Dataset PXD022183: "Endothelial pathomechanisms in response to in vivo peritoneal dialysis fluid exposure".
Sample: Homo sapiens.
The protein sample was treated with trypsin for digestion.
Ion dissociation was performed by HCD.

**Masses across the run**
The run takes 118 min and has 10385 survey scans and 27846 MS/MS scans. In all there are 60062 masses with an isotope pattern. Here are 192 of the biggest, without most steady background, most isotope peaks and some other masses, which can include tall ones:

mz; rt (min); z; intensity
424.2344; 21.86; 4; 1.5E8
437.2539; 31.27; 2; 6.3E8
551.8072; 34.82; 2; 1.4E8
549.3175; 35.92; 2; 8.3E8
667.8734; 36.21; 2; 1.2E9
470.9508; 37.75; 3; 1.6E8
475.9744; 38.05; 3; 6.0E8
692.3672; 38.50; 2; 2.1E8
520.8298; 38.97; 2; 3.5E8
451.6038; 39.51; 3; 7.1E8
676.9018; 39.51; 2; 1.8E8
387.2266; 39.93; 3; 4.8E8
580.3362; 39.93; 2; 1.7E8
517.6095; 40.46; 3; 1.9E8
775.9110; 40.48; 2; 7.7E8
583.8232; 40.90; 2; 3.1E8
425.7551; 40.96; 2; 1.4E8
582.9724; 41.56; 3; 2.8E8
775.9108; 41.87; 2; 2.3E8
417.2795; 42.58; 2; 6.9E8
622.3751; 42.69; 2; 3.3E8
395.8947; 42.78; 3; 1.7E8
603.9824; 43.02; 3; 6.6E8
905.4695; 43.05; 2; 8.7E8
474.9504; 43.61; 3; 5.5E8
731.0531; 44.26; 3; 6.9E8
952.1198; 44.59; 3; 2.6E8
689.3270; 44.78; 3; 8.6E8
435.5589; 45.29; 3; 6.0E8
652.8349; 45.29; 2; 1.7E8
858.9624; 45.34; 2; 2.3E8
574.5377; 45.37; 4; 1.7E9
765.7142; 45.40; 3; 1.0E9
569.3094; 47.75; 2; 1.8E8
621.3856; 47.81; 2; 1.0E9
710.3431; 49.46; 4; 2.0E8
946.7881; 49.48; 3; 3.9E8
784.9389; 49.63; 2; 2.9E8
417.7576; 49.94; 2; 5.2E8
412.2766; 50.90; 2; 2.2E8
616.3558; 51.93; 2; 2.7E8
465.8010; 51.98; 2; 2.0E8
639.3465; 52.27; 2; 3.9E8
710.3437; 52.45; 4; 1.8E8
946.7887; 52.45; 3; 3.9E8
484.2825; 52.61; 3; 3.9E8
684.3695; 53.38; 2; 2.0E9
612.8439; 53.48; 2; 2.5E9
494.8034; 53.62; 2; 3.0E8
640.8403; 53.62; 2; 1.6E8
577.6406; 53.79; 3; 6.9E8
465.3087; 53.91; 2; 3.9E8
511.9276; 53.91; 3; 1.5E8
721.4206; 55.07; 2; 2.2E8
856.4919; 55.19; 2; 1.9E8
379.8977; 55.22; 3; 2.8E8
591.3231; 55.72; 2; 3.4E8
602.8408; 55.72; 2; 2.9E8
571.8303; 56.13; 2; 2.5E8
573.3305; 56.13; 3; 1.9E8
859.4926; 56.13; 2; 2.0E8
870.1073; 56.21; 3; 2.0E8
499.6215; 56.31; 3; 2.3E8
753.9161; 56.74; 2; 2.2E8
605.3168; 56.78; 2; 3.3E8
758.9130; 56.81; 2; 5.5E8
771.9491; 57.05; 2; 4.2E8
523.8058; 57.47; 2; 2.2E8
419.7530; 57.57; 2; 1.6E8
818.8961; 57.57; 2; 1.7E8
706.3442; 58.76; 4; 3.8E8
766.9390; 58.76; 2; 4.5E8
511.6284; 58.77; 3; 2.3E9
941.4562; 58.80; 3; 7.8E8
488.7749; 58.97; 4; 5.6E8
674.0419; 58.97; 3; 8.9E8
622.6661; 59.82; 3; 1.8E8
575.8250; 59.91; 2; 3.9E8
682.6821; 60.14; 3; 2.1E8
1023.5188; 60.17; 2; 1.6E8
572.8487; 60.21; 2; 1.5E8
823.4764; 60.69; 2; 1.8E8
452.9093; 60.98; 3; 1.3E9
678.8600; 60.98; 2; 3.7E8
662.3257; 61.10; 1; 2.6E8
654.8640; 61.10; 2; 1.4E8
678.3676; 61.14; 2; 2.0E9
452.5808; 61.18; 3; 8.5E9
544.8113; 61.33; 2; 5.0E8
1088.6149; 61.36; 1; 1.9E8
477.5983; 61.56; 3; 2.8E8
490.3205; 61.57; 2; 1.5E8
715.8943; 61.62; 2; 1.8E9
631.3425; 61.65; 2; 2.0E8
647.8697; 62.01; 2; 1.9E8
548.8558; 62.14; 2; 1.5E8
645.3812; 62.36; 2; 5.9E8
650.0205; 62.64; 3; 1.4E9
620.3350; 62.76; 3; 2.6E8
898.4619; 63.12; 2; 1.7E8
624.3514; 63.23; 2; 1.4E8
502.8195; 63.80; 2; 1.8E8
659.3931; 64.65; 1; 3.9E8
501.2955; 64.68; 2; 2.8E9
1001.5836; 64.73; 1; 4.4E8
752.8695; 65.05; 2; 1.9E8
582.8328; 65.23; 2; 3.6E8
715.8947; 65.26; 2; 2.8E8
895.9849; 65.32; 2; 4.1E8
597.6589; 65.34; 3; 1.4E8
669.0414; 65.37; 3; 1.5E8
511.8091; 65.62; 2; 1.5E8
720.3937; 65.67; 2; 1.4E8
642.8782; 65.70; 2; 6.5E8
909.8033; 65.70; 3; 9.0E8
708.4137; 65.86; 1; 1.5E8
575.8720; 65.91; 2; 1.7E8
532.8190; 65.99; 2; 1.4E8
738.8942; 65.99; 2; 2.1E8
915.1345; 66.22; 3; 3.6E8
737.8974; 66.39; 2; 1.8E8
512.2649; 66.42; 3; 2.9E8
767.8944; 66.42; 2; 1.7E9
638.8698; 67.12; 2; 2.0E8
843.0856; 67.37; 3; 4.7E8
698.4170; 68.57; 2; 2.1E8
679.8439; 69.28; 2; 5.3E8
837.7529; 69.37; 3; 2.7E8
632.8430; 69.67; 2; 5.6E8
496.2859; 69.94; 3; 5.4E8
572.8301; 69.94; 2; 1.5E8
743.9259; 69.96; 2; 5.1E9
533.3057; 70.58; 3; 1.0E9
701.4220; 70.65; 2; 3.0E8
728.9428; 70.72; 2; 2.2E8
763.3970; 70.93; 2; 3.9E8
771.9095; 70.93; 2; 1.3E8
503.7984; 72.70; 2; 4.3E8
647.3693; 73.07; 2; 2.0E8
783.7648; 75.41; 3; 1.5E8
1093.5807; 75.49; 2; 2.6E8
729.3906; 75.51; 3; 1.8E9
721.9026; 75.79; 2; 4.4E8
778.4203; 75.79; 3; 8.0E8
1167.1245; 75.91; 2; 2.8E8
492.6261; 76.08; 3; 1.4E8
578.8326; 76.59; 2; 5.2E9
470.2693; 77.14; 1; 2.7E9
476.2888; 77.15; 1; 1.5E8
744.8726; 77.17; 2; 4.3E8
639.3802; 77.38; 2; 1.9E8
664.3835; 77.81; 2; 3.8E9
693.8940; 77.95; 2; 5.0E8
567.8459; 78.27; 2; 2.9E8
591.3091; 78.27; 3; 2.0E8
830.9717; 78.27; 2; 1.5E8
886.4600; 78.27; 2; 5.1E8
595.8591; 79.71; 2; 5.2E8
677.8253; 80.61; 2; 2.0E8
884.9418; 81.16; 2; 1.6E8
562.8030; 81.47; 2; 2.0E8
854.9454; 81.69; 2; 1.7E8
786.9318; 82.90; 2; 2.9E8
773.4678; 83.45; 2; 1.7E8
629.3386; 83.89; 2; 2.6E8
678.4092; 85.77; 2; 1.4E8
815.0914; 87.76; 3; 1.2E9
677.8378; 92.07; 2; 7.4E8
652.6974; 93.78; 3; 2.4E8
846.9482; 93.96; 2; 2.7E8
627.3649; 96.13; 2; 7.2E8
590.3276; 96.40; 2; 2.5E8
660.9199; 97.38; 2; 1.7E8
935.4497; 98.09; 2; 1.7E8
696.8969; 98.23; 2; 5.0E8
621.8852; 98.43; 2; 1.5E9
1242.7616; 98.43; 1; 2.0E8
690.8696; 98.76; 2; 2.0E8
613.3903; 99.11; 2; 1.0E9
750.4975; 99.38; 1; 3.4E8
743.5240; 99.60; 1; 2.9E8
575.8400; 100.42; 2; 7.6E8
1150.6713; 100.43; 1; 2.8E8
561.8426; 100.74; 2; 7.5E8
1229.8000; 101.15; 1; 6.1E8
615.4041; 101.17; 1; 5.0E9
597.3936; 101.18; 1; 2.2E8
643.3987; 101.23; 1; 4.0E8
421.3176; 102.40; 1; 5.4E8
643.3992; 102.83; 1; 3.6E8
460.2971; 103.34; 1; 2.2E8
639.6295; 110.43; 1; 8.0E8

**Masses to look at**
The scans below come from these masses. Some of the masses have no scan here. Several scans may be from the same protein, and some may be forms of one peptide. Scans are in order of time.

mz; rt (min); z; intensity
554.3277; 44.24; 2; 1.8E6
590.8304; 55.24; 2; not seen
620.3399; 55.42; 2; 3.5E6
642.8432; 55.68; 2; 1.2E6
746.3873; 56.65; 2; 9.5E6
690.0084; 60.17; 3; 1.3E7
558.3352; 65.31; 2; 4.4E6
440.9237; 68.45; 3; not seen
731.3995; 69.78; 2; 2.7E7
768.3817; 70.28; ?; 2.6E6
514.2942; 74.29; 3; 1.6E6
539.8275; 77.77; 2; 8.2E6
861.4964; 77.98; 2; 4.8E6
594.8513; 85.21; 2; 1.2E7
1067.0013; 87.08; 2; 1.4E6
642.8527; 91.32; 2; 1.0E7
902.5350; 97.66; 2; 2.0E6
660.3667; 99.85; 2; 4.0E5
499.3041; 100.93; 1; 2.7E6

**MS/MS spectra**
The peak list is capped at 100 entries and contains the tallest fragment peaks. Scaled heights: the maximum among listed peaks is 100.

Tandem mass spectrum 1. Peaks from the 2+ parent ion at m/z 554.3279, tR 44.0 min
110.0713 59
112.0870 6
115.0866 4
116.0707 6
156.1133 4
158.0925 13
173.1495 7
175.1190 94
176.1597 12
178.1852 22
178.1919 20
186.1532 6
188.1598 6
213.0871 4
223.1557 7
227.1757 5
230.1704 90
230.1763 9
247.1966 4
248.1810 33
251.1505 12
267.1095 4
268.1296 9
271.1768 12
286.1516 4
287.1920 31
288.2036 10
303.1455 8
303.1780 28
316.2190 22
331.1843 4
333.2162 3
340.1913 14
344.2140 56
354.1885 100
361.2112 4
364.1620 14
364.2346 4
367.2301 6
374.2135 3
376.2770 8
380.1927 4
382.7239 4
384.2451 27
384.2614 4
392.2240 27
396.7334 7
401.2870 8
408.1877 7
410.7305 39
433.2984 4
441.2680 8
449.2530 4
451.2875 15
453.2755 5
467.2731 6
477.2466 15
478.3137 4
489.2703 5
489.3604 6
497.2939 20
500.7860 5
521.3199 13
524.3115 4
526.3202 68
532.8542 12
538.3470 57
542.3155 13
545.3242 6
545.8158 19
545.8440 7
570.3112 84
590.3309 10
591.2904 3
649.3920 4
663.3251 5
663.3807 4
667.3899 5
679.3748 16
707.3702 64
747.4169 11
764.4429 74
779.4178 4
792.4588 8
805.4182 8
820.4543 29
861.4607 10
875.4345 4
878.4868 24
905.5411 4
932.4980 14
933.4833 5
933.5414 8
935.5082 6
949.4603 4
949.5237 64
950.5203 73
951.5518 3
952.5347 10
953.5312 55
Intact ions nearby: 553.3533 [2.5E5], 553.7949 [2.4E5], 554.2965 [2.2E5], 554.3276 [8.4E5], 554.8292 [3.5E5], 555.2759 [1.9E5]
Top hit: [TMT6plex]-NPEHLIR 0.99
Protein: Annexin A9 (ANXA9, O76027)
Peak assignments: y1 175.1190, y2 288.2036, y3 401.2870, y4 538.3470, y5 667.3899, y6 764.4429, y6++ 382.7239, b1 344.2140, b2 441.2680, b3 570.3112, b4 707.3702, b4++ 354.1885, b5 820.4543, b5++ 410.7305, b6 933.5414, b6++ 467.2731, y1-NH3 158.0925, y2-NH3 271.1768, y3-NH3 384.2614, y4-NH3 521.3199, y6-NH3 747.4169, y6-NH3++ 374.2135, a1 316.2190, a3 542.3155, a4 679.3748, a5 792.4588, a6 905.5411, prec-H2O++ 545.3242, prec-NH3++ 545.8158, HL-CO internal 223.1557, LI internal 227.1757, HL internal 251.1505, EH internal 267.1095, PEH internal 364.1620, HLI internal 364.2346, EHL internal 380.1927, PEHL internal 477.2466, PEHLI internal 590.3309, imm(H) 110.0713, imm(R-NH3) 112.0870, tag ion 230.1704

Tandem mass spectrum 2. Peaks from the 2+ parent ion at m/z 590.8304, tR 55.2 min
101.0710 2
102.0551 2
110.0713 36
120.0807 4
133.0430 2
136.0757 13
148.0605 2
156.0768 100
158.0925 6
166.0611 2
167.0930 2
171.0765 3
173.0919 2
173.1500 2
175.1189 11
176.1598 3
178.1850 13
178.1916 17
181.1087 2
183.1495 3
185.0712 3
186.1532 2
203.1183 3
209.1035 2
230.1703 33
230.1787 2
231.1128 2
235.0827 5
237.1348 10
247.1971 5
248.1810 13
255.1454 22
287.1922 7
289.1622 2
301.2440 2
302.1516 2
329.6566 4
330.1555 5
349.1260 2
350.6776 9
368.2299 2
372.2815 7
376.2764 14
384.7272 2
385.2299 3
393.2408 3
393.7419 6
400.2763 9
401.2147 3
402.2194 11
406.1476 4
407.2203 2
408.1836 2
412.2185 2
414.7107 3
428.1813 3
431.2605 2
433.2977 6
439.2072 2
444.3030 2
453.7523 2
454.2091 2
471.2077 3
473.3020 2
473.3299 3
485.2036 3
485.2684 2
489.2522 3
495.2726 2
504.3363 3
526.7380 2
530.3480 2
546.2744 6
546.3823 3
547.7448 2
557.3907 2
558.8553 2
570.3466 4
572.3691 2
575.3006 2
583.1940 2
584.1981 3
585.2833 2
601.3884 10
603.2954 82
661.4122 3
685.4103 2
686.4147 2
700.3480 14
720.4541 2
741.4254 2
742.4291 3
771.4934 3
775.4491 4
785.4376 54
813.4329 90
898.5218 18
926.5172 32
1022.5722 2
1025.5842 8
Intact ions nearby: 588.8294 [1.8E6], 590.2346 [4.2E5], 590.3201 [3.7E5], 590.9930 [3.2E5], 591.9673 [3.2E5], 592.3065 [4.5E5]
Top hit: [TMT6plex]-GDSGGPLIVH 0.99
Protein: Complement factor B (CFB, P00751)
Peak assignments: y1 156.0768, y2 255.1454, y3 368.2299, b1 287.1922, b2 402.2194, b3 489.2522, b4 546.2744, b5 603.2954, b6 700.3480, b7 813.4329, b8 926.5172, b9 1025.5842, y2-H2O 237.1348, b5-H2O 585.2833, a5 575.3006, a7 785.4376, a8 898.5218, imm(H) 110.0713, tag ion 230.1703

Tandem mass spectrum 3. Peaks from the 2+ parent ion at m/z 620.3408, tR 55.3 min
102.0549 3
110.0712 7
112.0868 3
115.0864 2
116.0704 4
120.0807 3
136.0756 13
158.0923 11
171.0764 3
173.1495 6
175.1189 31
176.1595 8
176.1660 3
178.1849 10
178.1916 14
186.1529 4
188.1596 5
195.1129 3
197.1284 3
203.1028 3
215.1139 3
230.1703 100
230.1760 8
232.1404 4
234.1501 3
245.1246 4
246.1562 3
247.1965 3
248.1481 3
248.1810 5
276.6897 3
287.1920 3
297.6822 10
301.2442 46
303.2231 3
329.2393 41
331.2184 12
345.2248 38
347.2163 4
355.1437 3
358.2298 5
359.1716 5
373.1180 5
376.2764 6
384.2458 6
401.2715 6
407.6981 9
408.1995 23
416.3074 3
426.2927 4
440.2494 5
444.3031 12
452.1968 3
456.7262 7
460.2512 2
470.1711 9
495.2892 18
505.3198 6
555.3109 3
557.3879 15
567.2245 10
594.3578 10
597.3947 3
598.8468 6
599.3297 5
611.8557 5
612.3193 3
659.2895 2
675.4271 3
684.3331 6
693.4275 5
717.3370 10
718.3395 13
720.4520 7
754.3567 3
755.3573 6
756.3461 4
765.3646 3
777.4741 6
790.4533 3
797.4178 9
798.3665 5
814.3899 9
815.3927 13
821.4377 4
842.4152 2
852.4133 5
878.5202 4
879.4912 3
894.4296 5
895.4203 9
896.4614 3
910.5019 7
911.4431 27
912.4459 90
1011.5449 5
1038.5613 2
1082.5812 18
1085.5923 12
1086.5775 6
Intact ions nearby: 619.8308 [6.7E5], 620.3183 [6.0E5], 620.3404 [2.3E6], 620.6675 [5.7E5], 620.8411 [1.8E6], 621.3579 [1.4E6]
Top hit: [TMT6plex]-VPPPC[Carbamidomethyl]DLGR 0.99
Protein: Latent-transforming growth factor beta-binding protein 4 (LTBP4, Q8N2S1)
Peak assignments: y1 175.1189, y2 232.1404, y3 345.2248, y4 460.2512, y6 717.3370, y6++ 359.1716, y7 814.3899, y7++ 407.6981, y8 911.4431, b1 329.2393, b2 426.2927, y1-NH3 158.0923, y2-NH3 215.1139, a1 301.2442, PPC[Carbamidomethyl] internal 355.1437, PC[Carbamidomethyl]D internal 373.1180, PPPC[Carbamidomethyl] internal 452.1968, PPC[Carbamidomethyl]D internal 470.1711, PPPC[Carbamidomethyl]D internal 567.2245, imm(R-NH3) 112.0868, tag ion 230.1703

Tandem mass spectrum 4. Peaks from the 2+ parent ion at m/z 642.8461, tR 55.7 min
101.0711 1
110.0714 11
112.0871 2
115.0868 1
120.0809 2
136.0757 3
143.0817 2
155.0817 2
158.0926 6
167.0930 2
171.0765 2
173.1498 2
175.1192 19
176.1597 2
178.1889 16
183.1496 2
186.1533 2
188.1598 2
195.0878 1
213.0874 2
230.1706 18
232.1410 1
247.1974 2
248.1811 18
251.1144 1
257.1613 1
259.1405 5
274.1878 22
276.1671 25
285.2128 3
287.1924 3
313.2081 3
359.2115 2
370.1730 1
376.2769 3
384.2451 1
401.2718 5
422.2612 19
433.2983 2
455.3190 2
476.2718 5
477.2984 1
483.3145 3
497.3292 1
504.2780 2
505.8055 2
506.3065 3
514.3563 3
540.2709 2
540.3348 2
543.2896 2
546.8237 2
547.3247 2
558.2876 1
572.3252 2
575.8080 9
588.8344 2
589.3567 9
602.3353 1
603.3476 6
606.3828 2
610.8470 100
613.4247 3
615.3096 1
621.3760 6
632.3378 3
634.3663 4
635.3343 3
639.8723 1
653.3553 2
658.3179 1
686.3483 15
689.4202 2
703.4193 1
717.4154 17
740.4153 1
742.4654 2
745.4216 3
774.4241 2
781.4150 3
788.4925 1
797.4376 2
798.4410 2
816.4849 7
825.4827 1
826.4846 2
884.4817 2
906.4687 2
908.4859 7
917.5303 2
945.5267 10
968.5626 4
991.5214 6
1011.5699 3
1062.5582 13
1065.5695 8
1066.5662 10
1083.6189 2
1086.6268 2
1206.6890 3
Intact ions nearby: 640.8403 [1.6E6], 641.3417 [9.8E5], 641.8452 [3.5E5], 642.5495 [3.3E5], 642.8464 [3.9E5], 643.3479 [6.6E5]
Top hit: [TMT6plex]-M[Oxidation]YLQVETR 0.99
Protein: Cytochrome b-245 chaperone 1 (CYBC1, Q9BQA9)
Peak assignments: y1 175.1192, y2 276.1671, y4 504.2780, y5 632.3378, y6 745.4216, y7 908.4859, b2 540.2709, b3 653.3553, b4 781.4150, y1-NH3 158.0926, y2-NH3 259.1405, y5-NH3 615.3096, b2-CH4SO 476.2718, b3-CH4SO 589.3567, b4-CH4SO 717.4154, b5-CH4SO 816.4849, b6-CH4SO 945.5267, b6-H2O 991.5214, prec-CH4SO++ 610.8470, imm(Q) 101.0711, imm(R-NH3) 112.0871, imm(Y) 136.0757, tag ion 230.1706

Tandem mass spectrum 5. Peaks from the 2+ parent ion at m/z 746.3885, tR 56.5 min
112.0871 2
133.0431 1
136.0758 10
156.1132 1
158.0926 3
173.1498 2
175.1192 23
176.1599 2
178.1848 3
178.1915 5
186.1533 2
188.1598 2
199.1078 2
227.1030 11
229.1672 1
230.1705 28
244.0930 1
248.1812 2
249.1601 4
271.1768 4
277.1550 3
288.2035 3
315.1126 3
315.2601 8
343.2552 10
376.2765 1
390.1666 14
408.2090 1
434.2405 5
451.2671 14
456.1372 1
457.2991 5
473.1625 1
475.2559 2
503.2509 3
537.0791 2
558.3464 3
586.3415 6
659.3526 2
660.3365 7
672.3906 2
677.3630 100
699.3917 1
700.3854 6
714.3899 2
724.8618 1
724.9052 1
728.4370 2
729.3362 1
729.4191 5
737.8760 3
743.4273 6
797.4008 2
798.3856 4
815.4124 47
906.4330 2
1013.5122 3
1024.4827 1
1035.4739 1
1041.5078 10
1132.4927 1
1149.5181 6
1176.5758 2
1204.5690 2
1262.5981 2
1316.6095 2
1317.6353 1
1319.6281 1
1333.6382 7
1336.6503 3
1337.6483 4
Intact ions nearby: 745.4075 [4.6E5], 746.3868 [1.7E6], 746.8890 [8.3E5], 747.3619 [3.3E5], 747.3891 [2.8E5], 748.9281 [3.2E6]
Top hit: [TMT6plex]-INENDPEYIR 0.99
Protein: Gamma-adducin (ADD3, Q9UEY8)
Peak assignments: y1 175.1192, y2 288.2035, y3 451.2671, y5 677.3630, y7 906.4330, y8 1035.4739, y9 1149.5181, b1 343.2552, b2 457.2991, b3 586.3415, b4 700.3854, b5 815.4124, b7 1041.5078, b8 1204.5690, y1-NH3 158.0926, y2-NH3 271.1768, y3-NH3 434.2405, y5-H2O 659.3526, y5-NH3 660.3365, y9-NH3 1132.4927, b5-H2O 797.4008, b5-NH3 798.3856, b7-NH3 1024.4827, a1 315.2601, a3 558.3464, a4 672.3906, a7 1013.5122, a8 1176.5758, prec-NH3++ 737.8760, PE-CO internal 199.1078, PE internal 227.1030, NE internal 244.0930, YI-CO internal 249.1601, YI internal 277.1550, PEY internal 390.1666, NEND internal 473.1625, PEYI internal 503.2509, imm(R-NH3) 112.0871, imm(Y) 136.0758, tag ion 230.1705

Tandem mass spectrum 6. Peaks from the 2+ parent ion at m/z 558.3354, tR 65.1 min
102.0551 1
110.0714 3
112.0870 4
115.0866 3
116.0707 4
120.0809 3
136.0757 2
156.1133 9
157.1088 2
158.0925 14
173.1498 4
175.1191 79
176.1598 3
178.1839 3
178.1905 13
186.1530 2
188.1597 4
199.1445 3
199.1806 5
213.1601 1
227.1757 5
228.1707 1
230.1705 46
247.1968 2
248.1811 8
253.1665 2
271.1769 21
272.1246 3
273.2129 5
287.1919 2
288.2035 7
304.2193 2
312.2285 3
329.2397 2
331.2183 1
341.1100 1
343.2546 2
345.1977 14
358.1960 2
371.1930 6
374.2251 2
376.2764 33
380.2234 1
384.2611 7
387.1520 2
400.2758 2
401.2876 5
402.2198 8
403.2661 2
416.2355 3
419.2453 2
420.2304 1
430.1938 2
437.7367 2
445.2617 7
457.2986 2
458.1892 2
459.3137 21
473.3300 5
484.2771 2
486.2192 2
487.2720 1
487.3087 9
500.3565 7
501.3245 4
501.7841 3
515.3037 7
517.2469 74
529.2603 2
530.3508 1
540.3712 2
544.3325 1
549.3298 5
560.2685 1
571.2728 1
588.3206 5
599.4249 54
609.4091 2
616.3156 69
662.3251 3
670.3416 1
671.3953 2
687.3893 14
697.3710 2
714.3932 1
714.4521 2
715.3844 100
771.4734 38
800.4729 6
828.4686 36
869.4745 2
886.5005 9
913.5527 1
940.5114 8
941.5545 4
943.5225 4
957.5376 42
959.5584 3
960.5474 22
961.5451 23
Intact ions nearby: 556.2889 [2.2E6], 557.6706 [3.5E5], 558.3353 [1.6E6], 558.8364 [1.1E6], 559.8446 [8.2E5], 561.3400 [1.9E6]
Top hit: [TMT6plex]-DGDVVILR 0.99
Protein: Protein DDI1 homolog 2 (DDI2, Q5TDH0)
Peak assignments: y1 175.1191, y2 288.2035, y3 401.2876, y4 500.3565, y5 599.4249, y6 714.4521, y7 771.4734, b1 345.1977, b2 402.2198, b3 517.2469, b4 616.3156, b5 715.3844, b6 828.4686, b7 941.5545, y1-H2O 157.1088, y1-NH3 158.0925, y2-NH3 271.1769, y3-NH3 384.2611, b5-H2O 697.3710, a2 374.2251, a4 588.3206, a5 687.3893, a6 800.4729, a7 913.5527, prec-H2O++ 549.3298, VV internal 199.1445, IL-CO internal 199.1806, VI internal 213.1601, IL internal 227.1757, GDV internal 272.1246, VVI internal 312.2285, GDVV internal 371.1930, imm(R-NH3) 112.0870, tag ion 230.1705

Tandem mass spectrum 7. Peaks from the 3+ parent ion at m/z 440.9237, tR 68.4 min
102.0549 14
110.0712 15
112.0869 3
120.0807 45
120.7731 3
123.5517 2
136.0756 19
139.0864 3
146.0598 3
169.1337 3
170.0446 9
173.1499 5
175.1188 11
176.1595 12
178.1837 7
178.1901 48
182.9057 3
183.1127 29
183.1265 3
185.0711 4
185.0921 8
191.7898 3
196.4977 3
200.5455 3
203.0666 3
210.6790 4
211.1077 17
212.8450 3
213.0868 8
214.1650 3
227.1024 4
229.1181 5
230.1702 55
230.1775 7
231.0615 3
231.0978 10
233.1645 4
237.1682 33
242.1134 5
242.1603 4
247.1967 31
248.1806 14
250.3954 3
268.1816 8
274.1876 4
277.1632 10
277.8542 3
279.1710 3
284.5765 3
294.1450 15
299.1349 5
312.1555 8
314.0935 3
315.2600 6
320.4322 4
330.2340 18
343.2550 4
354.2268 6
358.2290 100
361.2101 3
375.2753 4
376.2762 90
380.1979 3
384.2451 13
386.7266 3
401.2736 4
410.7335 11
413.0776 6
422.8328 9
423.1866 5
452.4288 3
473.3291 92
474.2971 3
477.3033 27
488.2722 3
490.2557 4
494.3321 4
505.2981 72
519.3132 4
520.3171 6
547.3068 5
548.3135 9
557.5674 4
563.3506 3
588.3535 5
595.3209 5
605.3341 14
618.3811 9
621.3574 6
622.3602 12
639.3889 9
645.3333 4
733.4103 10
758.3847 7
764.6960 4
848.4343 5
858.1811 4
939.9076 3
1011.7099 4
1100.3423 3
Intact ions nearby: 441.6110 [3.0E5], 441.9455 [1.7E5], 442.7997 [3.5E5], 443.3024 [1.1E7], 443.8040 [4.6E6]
Top hit: [TMT6plex]-QFLDDPK[TMT6plex] 0.98
Protein: Allograft inflammatory factor 1 (AIF1, P55008)
Peak assignments: y1 376.2762, y2 473.3291, y2++ 237.1682, y3 588.3535, b1 358.2290, b2 505.2981, b3 618.3811, b4 733.4103, b5 848.4343, b2-NH3 488.2722, a1 330.2340, a2 477.3033, DP-CO internal 185.0921, DD-CO internal 203.0666, DP internal 213.0868, LD internal 229.1181, DD internal 231.0615, imm(F) 120.0807, tag ion 230.1702

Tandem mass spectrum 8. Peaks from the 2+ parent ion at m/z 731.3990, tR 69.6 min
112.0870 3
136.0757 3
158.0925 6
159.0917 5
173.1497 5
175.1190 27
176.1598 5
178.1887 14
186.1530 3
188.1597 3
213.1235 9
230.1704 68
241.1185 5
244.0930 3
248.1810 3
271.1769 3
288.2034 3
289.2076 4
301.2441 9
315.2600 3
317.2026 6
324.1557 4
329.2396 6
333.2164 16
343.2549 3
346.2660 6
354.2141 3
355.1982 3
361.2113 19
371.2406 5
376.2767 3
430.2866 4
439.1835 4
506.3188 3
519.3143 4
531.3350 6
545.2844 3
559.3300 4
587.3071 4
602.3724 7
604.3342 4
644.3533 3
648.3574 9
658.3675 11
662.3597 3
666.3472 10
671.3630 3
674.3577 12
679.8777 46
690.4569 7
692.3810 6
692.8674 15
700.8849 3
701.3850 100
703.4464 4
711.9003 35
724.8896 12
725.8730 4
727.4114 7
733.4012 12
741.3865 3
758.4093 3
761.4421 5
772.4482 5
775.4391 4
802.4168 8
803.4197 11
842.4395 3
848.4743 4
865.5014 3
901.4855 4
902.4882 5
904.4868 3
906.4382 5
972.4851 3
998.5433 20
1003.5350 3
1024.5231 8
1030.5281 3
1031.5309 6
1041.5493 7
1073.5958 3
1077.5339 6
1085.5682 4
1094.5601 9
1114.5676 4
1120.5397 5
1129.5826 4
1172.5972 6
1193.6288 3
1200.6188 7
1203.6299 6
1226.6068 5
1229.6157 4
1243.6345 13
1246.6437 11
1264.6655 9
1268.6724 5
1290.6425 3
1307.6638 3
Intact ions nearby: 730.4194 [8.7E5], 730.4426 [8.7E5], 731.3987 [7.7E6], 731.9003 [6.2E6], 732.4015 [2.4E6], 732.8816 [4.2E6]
Top hit: [TMT6plex]-SITQQDRDLR with an M+1 precursor 0.75
Protein: Neurobeachin (NBEA, Q8NFP9), if the peptide is right
Peak assignments: y1 175.1190, y2 288.2034, y4 559.3300, y5 674.3577, y6 802.4168, y8 1031.5309, b1 317.2026, b2 430.2866, b3 531.3350, b8++ 587.3071, y1-NH3 158.0925, y2-NH3 271.1769, b7-NH3 1041.5493, b9-H2O 1268.6724, a1 289.2076, imm(R-NH3) 112.0870, tag ion 230.1704, y6 iso1 803.4197

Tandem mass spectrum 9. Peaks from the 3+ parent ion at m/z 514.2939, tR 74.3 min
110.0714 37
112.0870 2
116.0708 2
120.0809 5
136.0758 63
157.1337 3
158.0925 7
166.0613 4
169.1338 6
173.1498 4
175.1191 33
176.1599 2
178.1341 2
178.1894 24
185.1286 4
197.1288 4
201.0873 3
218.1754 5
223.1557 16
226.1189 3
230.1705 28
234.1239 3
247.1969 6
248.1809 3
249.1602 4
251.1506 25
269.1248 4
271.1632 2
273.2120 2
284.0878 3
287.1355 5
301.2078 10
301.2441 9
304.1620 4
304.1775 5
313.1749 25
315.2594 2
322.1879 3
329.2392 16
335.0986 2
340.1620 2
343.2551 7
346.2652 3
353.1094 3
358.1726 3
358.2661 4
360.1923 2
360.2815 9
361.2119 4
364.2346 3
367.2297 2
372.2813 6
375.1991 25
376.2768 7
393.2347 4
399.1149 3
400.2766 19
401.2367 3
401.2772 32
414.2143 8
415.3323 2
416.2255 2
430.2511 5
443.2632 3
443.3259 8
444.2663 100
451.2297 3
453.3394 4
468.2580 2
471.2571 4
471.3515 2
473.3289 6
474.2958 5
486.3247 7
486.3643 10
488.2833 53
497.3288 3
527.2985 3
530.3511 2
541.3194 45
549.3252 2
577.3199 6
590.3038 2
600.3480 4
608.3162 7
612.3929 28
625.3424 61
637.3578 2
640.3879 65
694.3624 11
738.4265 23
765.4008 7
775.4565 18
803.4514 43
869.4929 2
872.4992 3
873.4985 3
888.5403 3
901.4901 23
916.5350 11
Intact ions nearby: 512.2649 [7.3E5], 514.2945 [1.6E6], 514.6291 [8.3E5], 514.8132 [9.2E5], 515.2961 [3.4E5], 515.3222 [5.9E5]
Top hit: [TMT6plex]-VDPVYIHLAER 0.99
Protein: Acetyl-CoA carboxylase 1 (ACACA, Q13085)
Peak assignments: y1 175.1191, y2 304.1620, y3 375.1991, y4 488.2833, y5 625.3424, y5++ 313.1749, y6 738.4265, y7 901.4901, b1 329.2392, b2 444.2663, b3 541.3194, b4 640.3879, b5 803.4514, b6 916.5350, b7++ 527.2985, y1-NH3 158.0925, y2-NH3 287.1355, y3-NH3 358.1726, y4-NH3 471.2571, y5-NH3 608.3162, a1 301.2441, a4 612.3929, a5 775.4565, a6 888.5403, LA-CO internal 157.1337, PV-CO internal 169.1338, LA internal 185.1286, PV internal 197.1288, AE internal 201.0873, IH-CO internal 223.1557, IH internal 251.1506, HLA internal 322.1879, PVY internal 360.1923, IHL internal 364.2346, YIH internal 414.2143, HLAE internal 451.2297, imm(H) 110.0714, imm(R-NH3) 112.0870, imm(Y) 136.0758, tag ion 230.1705

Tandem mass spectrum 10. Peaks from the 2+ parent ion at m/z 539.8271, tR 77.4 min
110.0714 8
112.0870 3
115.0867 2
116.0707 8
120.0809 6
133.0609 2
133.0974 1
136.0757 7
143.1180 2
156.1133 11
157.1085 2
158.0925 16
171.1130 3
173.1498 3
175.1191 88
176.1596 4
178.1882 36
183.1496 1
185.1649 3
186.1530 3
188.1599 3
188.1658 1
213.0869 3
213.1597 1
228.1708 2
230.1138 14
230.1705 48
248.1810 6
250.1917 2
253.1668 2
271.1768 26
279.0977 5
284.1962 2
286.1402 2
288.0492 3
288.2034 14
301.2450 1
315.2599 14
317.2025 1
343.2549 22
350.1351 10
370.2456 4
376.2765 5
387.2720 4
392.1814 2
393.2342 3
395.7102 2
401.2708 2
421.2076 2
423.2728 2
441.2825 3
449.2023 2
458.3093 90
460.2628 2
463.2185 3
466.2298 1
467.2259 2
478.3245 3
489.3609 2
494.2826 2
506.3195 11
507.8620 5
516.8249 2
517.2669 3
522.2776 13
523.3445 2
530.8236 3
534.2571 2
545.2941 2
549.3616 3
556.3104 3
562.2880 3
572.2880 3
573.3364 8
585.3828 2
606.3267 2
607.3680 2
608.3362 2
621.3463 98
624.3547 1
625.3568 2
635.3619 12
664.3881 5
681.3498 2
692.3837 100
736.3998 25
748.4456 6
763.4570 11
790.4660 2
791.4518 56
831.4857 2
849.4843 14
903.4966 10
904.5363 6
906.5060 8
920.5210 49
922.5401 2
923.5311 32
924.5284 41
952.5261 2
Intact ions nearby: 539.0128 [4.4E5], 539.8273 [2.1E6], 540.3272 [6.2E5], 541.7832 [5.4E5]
Top hit: [TMT6plex]-LYDAVLR 0.99
Protein: ATP-dependent (S)-NAD(P)H-hydrate dehydratase (NAXD, Q8IW45)
Peak assignments: y1 175.1191, y2 288.2034, y3 387.2720, y4 458.3093, y5 573.3364, y6 736.3998, b1 343.2549, b2 506.3195, b3 621.3463, b4 692.3837, b5 791.4518, b6 904.5363, y1-H2O 157.1085, y1-NH3 158.0925, y2-NH3 271.1768, y3-NH3 370.2456, y4-NH3 441.2825, y5-NH3 556.3104, a1 315.2599, a2 478.3245, a4 664.3881, a5 763.4570, prec-H2O++ 530.8236, AV-CO internal 143.1180, AV internal 171.1130, VL-CO internal 185.1649, VL internal 213.1597, YD internal 279.0977, AVL internal 284.1962, DAV internal 286.1402, YDA internal 350.1351, YDAV internal 449.2023, imm(R-NH3) 112.0870, imm(Y) 136.0757, tag ion 230.1705

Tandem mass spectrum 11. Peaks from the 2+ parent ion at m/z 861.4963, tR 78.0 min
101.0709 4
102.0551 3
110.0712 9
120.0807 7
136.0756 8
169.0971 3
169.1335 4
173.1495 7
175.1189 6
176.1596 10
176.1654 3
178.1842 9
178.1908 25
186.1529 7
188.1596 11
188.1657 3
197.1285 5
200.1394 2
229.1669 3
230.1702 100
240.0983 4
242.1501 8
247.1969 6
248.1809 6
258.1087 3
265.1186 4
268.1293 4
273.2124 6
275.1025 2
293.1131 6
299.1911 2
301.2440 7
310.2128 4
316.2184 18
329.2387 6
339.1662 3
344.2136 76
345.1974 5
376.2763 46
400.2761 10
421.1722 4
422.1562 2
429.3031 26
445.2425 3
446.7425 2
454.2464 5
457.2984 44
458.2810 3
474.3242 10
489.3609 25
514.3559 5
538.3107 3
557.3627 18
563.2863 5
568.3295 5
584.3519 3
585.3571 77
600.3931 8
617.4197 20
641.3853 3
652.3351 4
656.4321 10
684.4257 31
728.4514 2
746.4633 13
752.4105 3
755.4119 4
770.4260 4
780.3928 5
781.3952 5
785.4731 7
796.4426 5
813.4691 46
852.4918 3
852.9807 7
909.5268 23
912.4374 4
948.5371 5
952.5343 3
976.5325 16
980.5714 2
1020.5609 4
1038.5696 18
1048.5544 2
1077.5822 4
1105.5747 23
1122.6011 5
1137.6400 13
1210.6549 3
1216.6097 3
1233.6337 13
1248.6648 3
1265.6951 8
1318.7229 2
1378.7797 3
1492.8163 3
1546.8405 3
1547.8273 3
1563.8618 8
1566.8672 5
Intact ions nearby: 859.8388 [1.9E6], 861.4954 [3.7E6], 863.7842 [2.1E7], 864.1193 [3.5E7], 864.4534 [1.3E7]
Top hit: [TMT6plex]-NLQVEYEQLK[TMT6plex] 0.99
Protein: Utrophin (UTRN, P46939)
Peak assignments: y1 376.2763, y2 489.3609, y3 617.4197, y4 746.4633, y5 909.5268, y6 1038.5696, y7 1137.6400, y8 1265.6951, y9 1378.7797, b1 344.2136, b2 457.2984, b3 585.3571, b4 684.4257, b5 813.4691, b6 976.5325, b7 1105.5747, b8 1233.6337, y3-NH3 600.3931, y4-H2O 728.4514, y6-H2O 1020.5609, y8-NH3 1248.6648, b3-NH3 568.3295, b5-NH3 796.4426, b8-NH3 1216.6097, a1 316.2184, a2 429.3031, a3 557.3627, a4 656.4321, a5 785.4731, a6 948.5371, a7 1077.5822, prec-H2O++ 852.4918, prec-NH3++ 852.9807, EQ-H2O internal 240.0983, LQ internal 242.1501, EQ internal 258.1087, EY-CO internal 265.1186, EY-H2O internal 275.1025, EY internal 293.1131, YEQ internal 421.1722, EYE internal 422.1562, imm(Q) 101.0709, imm(E) 102.0551, imm(Y) 136.0756, tag ion 230.1702

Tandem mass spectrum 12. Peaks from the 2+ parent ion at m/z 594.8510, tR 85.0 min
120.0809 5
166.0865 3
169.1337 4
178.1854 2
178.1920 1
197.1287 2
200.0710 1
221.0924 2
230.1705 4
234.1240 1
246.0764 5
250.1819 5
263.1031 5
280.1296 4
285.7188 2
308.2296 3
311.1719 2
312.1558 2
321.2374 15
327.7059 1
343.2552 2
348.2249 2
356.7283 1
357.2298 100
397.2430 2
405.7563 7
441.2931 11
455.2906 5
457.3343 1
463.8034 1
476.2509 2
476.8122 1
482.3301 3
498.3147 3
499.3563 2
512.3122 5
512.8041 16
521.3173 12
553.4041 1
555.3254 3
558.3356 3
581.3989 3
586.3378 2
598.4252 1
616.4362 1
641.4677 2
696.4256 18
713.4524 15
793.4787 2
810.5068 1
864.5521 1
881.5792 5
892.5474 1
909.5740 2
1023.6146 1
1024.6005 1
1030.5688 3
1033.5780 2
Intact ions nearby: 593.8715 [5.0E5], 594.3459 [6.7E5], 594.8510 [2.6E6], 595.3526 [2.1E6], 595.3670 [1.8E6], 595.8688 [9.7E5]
Top hit: [TMT6plex]-LRVDPVNF 0.99
Protein: Hemoglobin subunit alpha (HBA1, P69905) (or a close relative)
Peak assignments: y1 166.0865, y2 280.1296, y4 476.2509, b1 343.2552, b2 499.3563, b3 598.4252, b4 713.4524, b4++ 357.2298, b5 810.5068, b5++ 405.7563, b6 909.5740, b6++ 455.2906, b7 1023.6146, b7++ 512.3122, y2-NH3 263.1031, b2-NH3 482.3301, b3-NH3 581.3989, b4-NH3 696.4256, b4-H2O++ 348.2249, b5-NH3 793.4787, b5-NH3++ 397.2430, b6-NH3 892.5474, a6 881.5792, prec-NH3++ 586.3378, PV-CO internal 169.1337, PV internal 197.1287, PVN internal 311.1719, VDP internal 312.1558, imm(F) 120.0809, tag ion 230.1705

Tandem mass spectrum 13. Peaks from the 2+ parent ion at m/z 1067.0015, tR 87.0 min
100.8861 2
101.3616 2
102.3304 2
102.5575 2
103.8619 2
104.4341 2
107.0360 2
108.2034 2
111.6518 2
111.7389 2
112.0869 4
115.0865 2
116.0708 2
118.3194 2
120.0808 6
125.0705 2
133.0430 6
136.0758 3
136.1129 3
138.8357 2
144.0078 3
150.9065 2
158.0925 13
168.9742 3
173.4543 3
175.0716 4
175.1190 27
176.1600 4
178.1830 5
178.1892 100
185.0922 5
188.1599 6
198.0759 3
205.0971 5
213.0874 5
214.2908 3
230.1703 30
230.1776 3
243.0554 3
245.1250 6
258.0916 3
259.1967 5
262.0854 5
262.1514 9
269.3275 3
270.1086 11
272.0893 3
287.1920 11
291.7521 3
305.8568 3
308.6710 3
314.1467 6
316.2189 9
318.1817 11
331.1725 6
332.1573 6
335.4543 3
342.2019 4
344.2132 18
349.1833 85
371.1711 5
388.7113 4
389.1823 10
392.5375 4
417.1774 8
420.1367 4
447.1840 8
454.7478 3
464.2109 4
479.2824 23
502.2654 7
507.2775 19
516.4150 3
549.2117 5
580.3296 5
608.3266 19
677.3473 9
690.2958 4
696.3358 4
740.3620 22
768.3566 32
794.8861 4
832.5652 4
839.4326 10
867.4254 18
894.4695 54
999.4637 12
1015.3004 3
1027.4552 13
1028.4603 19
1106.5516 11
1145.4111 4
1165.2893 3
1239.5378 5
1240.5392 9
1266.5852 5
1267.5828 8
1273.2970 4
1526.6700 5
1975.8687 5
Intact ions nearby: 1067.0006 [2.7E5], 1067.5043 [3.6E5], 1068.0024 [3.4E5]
Top hit: [TMT6plex]-GGYTC[Carbamidomethyl]VC[Carbamidomethyl]PDGFLLDSSR 0.99
Protein: Latent-transforming growth factor beta-binding protein 4 (LTBP4, Q8N2S1)
Peak assignments: y1 175.1190, y2 262.1514, y3 349.1833, y4 464.2109, y8 894.4695, y10 1106.5516, y11 1266.5852, b1 287.1920, b2 344.2132, b3 507.2775, b4 608.3266, b5 768.3566, b6 867.4254, b7 1027.4552, b9 1239.5378, y1-NH3 158.0925, y2-NH3 245.1250, y3-H2O 331.1725, y3-NH3 332.1573, y4-NH3 447.1840, a1 259.1967, a2 316.2189, a3 479.2824, a4 580.3296, a5 740.3620, a6 839.4326, a7 999.4637, SS internal 175.0716, PD-CO internal 185.0922, GF internal 205.0971, PD internal 213.0874, C[Carbamidomethyl]P internal 258.0916, TC[Carbamidomethyl] internal 262.0854, PDG internal 270.1086, GFL internal 318.1817, LLD internal 342.2019, PDGF internal 417.1774, C[Carbamidomethyl]VC[Carbamidomethyl] internal 420.1367, imm(R-NH3) 112.0869, imm(F) 120.0808, imm(C(cam)) 133.0430, imm(Y) 136.0758, tag ion 230.1703

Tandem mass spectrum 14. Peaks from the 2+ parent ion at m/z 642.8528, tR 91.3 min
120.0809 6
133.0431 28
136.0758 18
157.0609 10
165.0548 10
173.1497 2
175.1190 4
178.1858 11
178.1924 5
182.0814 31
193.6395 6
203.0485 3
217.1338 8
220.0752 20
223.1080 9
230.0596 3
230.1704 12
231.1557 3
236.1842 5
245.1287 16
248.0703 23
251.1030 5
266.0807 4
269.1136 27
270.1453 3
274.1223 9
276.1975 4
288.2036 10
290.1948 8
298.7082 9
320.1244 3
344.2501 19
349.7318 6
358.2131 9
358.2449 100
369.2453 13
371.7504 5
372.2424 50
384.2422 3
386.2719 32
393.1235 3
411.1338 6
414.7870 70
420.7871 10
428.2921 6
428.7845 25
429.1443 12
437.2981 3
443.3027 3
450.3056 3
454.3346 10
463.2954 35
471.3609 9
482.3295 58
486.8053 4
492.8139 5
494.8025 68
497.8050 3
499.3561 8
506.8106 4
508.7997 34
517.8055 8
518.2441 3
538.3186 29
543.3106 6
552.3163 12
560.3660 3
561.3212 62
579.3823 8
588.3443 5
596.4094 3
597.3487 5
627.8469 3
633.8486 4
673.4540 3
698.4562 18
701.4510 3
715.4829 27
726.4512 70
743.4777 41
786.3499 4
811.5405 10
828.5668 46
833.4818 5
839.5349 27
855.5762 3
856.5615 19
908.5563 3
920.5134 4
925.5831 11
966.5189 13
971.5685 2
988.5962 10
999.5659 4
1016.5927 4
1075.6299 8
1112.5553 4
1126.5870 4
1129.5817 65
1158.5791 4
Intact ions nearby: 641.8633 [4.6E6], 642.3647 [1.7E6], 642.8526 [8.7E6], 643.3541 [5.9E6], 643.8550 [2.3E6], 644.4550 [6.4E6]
Top hit: [TMT6plex]-RLPFIC[Carbamidomethyl]SY 0.99
Protein: Bone marrow proteoglycan (PRG2, P13727)
Peak assignments: y1 182.0814, y2 269.1136, y3 429.1443, y6 786.3499, b1 386.2719, b2 499.3561, b3 596.4094, b4 743.4777, b4++ 372.2424, b5 856.5615, b5++ 428.7845, b6 1016.5927, b6++ 508.7997, b7++ 552.3163, y2-H2O 251.1030, y3-H2O 411.1338, b2-NH3 482.3295, b3-NH3 579.3823, b4-NH3 726.4512, b5-NH3 839.5349, b6-NH3 999.5659, b7-H2O++ 543.3106, a2 471.3609, a4 715.4829, a5 828.5668, a6 988.5962, prec-H2O++ 633.8486, LPF internal 358.2131, PFIC[Carbamidomethyl] internal 518.2441, imm(F) 120.0809, imm(C(cam)) 133.0431, imm(Y) 136.0758, tag ion 230.1704

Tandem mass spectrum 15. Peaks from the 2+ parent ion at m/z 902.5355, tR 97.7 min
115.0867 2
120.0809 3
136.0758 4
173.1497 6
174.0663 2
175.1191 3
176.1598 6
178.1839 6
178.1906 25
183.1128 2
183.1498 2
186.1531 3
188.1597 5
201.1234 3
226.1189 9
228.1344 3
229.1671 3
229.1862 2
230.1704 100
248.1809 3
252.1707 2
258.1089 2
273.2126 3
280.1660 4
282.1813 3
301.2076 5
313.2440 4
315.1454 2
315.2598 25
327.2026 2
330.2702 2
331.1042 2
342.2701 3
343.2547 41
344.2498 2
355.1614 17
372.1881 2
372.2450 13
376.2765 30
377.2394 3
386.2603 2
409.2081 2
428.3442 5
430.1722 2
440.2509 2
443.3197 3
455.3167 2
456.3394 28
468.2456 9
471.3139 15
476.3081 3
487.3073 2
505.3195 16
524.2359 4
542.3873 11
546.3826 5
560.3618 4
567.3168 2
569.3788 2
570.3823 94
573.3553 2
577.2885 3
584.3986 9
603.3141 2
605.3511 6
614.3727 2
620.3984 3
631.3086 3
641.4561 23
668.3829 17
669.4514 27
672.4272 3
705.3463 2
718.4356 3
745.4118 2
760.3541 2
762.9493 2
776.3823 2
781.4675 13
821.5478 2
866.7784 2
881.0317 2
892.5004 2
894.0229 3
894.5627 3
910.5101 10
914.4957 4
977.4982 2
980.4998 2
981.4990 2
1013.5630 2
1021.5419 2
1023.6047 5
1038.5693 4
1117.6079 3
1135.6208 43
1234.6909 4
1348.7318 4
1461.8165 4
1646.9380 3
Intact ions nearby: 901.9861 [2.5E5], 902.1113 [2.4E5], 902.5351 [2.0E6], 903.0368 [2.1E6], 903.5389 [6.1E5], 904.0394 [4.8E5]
Top hit: [TMT6plex]-ILNVPQELYEK[TMT6plex] 0.99
Protein: Acetyl-CoA carboxylase 1 (ACACA, Q13085)
Peak assignments: y1 376.2765, y2 505.3195, y3 668.3829, y4 781.4675, y5 910.5101, y6 1038.5693, y7 1135.6208, y8 1234.6909, y9 1348.7318, y10 1461.8165, b1 343.2547, b2 456.3394, b3 570.3823, b4 669.4514, b6 894.5627, b7 1023.6047, y2-H2O 487.3073, y5-H2O 892.5004, y6-NH3 1021.5419, y7-H2O 1117.6079, a1 315.2598, a2 428.3442, a3 542.3873, a4 641.4561, prec-NH3++ 894.0229, PQ internal 226.1189, LN internal 228.1344, QE internal 258.1089, LNV internal 327.2026, PQE internal 355.1614, PQEL internal 468.2456, PQELY internal 631.3086, PQELYE internal 760.3541, imm(Y) 136.0758, tag ion 230.1704

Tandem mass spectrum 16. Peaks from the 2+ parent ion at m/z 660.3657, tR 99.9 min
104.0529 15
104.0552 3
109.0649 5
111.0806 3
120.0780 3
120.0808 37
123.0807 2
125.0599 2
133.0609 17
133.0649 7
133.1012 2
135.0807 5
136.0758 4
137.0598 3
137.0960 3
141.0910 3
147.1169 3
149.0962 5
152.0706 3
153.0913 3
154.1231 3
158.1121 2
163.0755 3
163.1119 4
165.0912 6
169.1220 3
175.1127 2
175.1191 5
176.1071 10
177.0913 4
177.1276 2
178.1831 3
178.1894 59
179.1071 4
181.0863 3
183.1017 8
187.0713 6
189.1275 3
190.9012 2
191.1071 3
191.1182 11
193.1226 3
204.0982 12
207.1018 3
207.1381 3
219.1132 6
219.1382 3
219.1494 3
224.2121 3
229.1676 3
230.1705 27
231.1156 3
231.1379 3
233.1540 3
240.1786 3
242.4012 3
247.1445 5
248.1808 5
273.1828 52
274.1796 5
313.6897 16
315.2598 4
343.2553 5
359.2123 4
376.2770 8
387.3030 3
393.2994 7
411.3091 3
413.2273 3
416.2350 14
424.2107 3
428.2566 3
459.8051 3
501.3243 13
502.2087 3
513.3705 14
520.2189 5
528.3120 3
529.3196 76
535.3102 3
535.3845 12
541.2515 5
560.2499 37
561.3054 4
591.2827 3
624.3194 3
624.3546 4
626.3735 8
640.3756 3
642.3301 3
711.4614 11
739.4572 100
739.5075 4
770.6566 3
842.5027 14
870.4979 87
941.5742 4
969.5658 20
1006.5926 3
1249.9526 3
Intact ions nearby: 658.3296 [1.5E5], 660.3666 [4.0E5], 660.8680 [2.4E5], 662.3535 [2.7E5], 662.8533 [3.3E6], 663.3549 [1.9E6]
Top hit: [TMT6plex]-EGLPLMVFAN 0.99
Protein: Acetyl-CoA carboxylase 1 (ACACA, Q13085)
Peak assignments: y1 133.0609, y2 204.0982, b1 359.2123, b2 416.2350, b3 529.3196, b4 626.3735, b5 739.4572, b6 870.4979, b7 969.5658, y2-NH3 187.0713, a3 501.3243, a5 711.4614, a6 842.5027, a7 941.5742, FA-CO internal 191.1182, FA internal 219.1132, VF-CO internal 219.1494, MV internal 231.1156, VF internal 247.1445, imm(M) 104.0529, imm(F) 120.0808, tag ion 230.1705

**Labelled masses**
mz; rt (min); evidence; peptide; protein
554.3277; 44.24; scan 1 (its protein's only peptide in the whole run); [TMT6plex]-NPEHLIR; ANXA9 (rests on one peptide)
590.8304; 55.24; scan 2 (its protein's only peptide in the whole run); [TMT6plex]-GDSGGPLIVH; CFB (rests on one peptide)
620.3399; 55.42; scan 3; [TMT6plex]-VPPPC[Carbamidomethyl]DLGR; LTBP4
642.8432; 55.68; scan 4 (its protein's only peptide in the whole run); [TMT6plex]-M[Oxidation]YLQVETR; CYBC1 (rests on one peptide)
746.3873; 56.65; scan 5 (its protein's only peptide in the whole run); [TMT6plex]-INENDPEYIR; ADD3 (rests on one peptide)
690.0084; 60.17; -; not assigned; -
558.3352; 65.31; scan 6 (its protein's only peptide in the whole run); [TMT6plex]-DGDVVILR; DDI2 (rests on one peptide)
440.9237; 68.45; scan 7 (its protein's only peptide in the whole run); [TMT6plex]-QFLDDPK[TMT6plex]; AIF1 (rests on one peptide)
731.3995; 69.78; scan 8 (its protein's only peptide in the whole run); [TMT6plex]-SITQQDRDLR with an M+1 precursor (uncertain); NBEA, if the peptide is right (rests on one peptide)
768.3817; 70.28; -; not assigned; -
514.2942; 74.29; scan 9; [TMT6plex]-VDPVYIHLAER; ACACA
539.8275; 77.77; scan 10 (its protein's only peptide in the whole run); [TMT6plex]-LYDAVLR; NAXD (rests on one peptide)
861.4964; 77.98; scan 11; [TMT6plex]-NLQVEYEQLK[TMT6plex]; UTRN
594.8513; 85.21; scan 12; [TMT6plex]-LRVDPVNF; HBA1 (or a close relative)
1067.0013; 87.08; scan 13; [TMT6plex]-GGYTC[Carbamidomethyl]VC[Carbamidomethyl]PDGFLLDSSR; LTBP4
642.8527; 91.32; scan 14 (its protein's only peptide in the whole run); [TMT6plex]-RLPFIC[Carbamidomethyl]SY; PRG2 (rests on one peptide)
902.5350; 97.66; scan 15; [TMT6plex]-ILNVPQELYEK[TMT6plex]; ACACA
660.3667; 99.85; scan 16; [TMT6plex]-EGLPLMVFAN; ACACA
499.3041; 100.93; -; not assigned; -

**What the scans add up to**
- Scans 3 and 13: 2 peptides of Latent-transforming growth factor beta-binding protein 4 (LTBP4, Q8N2S1). These scans cover residues 377-393 and 636-644 of its 1624 residues.
- Scans 9, 15 and 16: 3 peptides of Acetyl-CoA carboxylase 1 (ACACA, Q13085). These scans cover residues 278-288, 2036-2045 and 2140-2150 of its 2346 residues.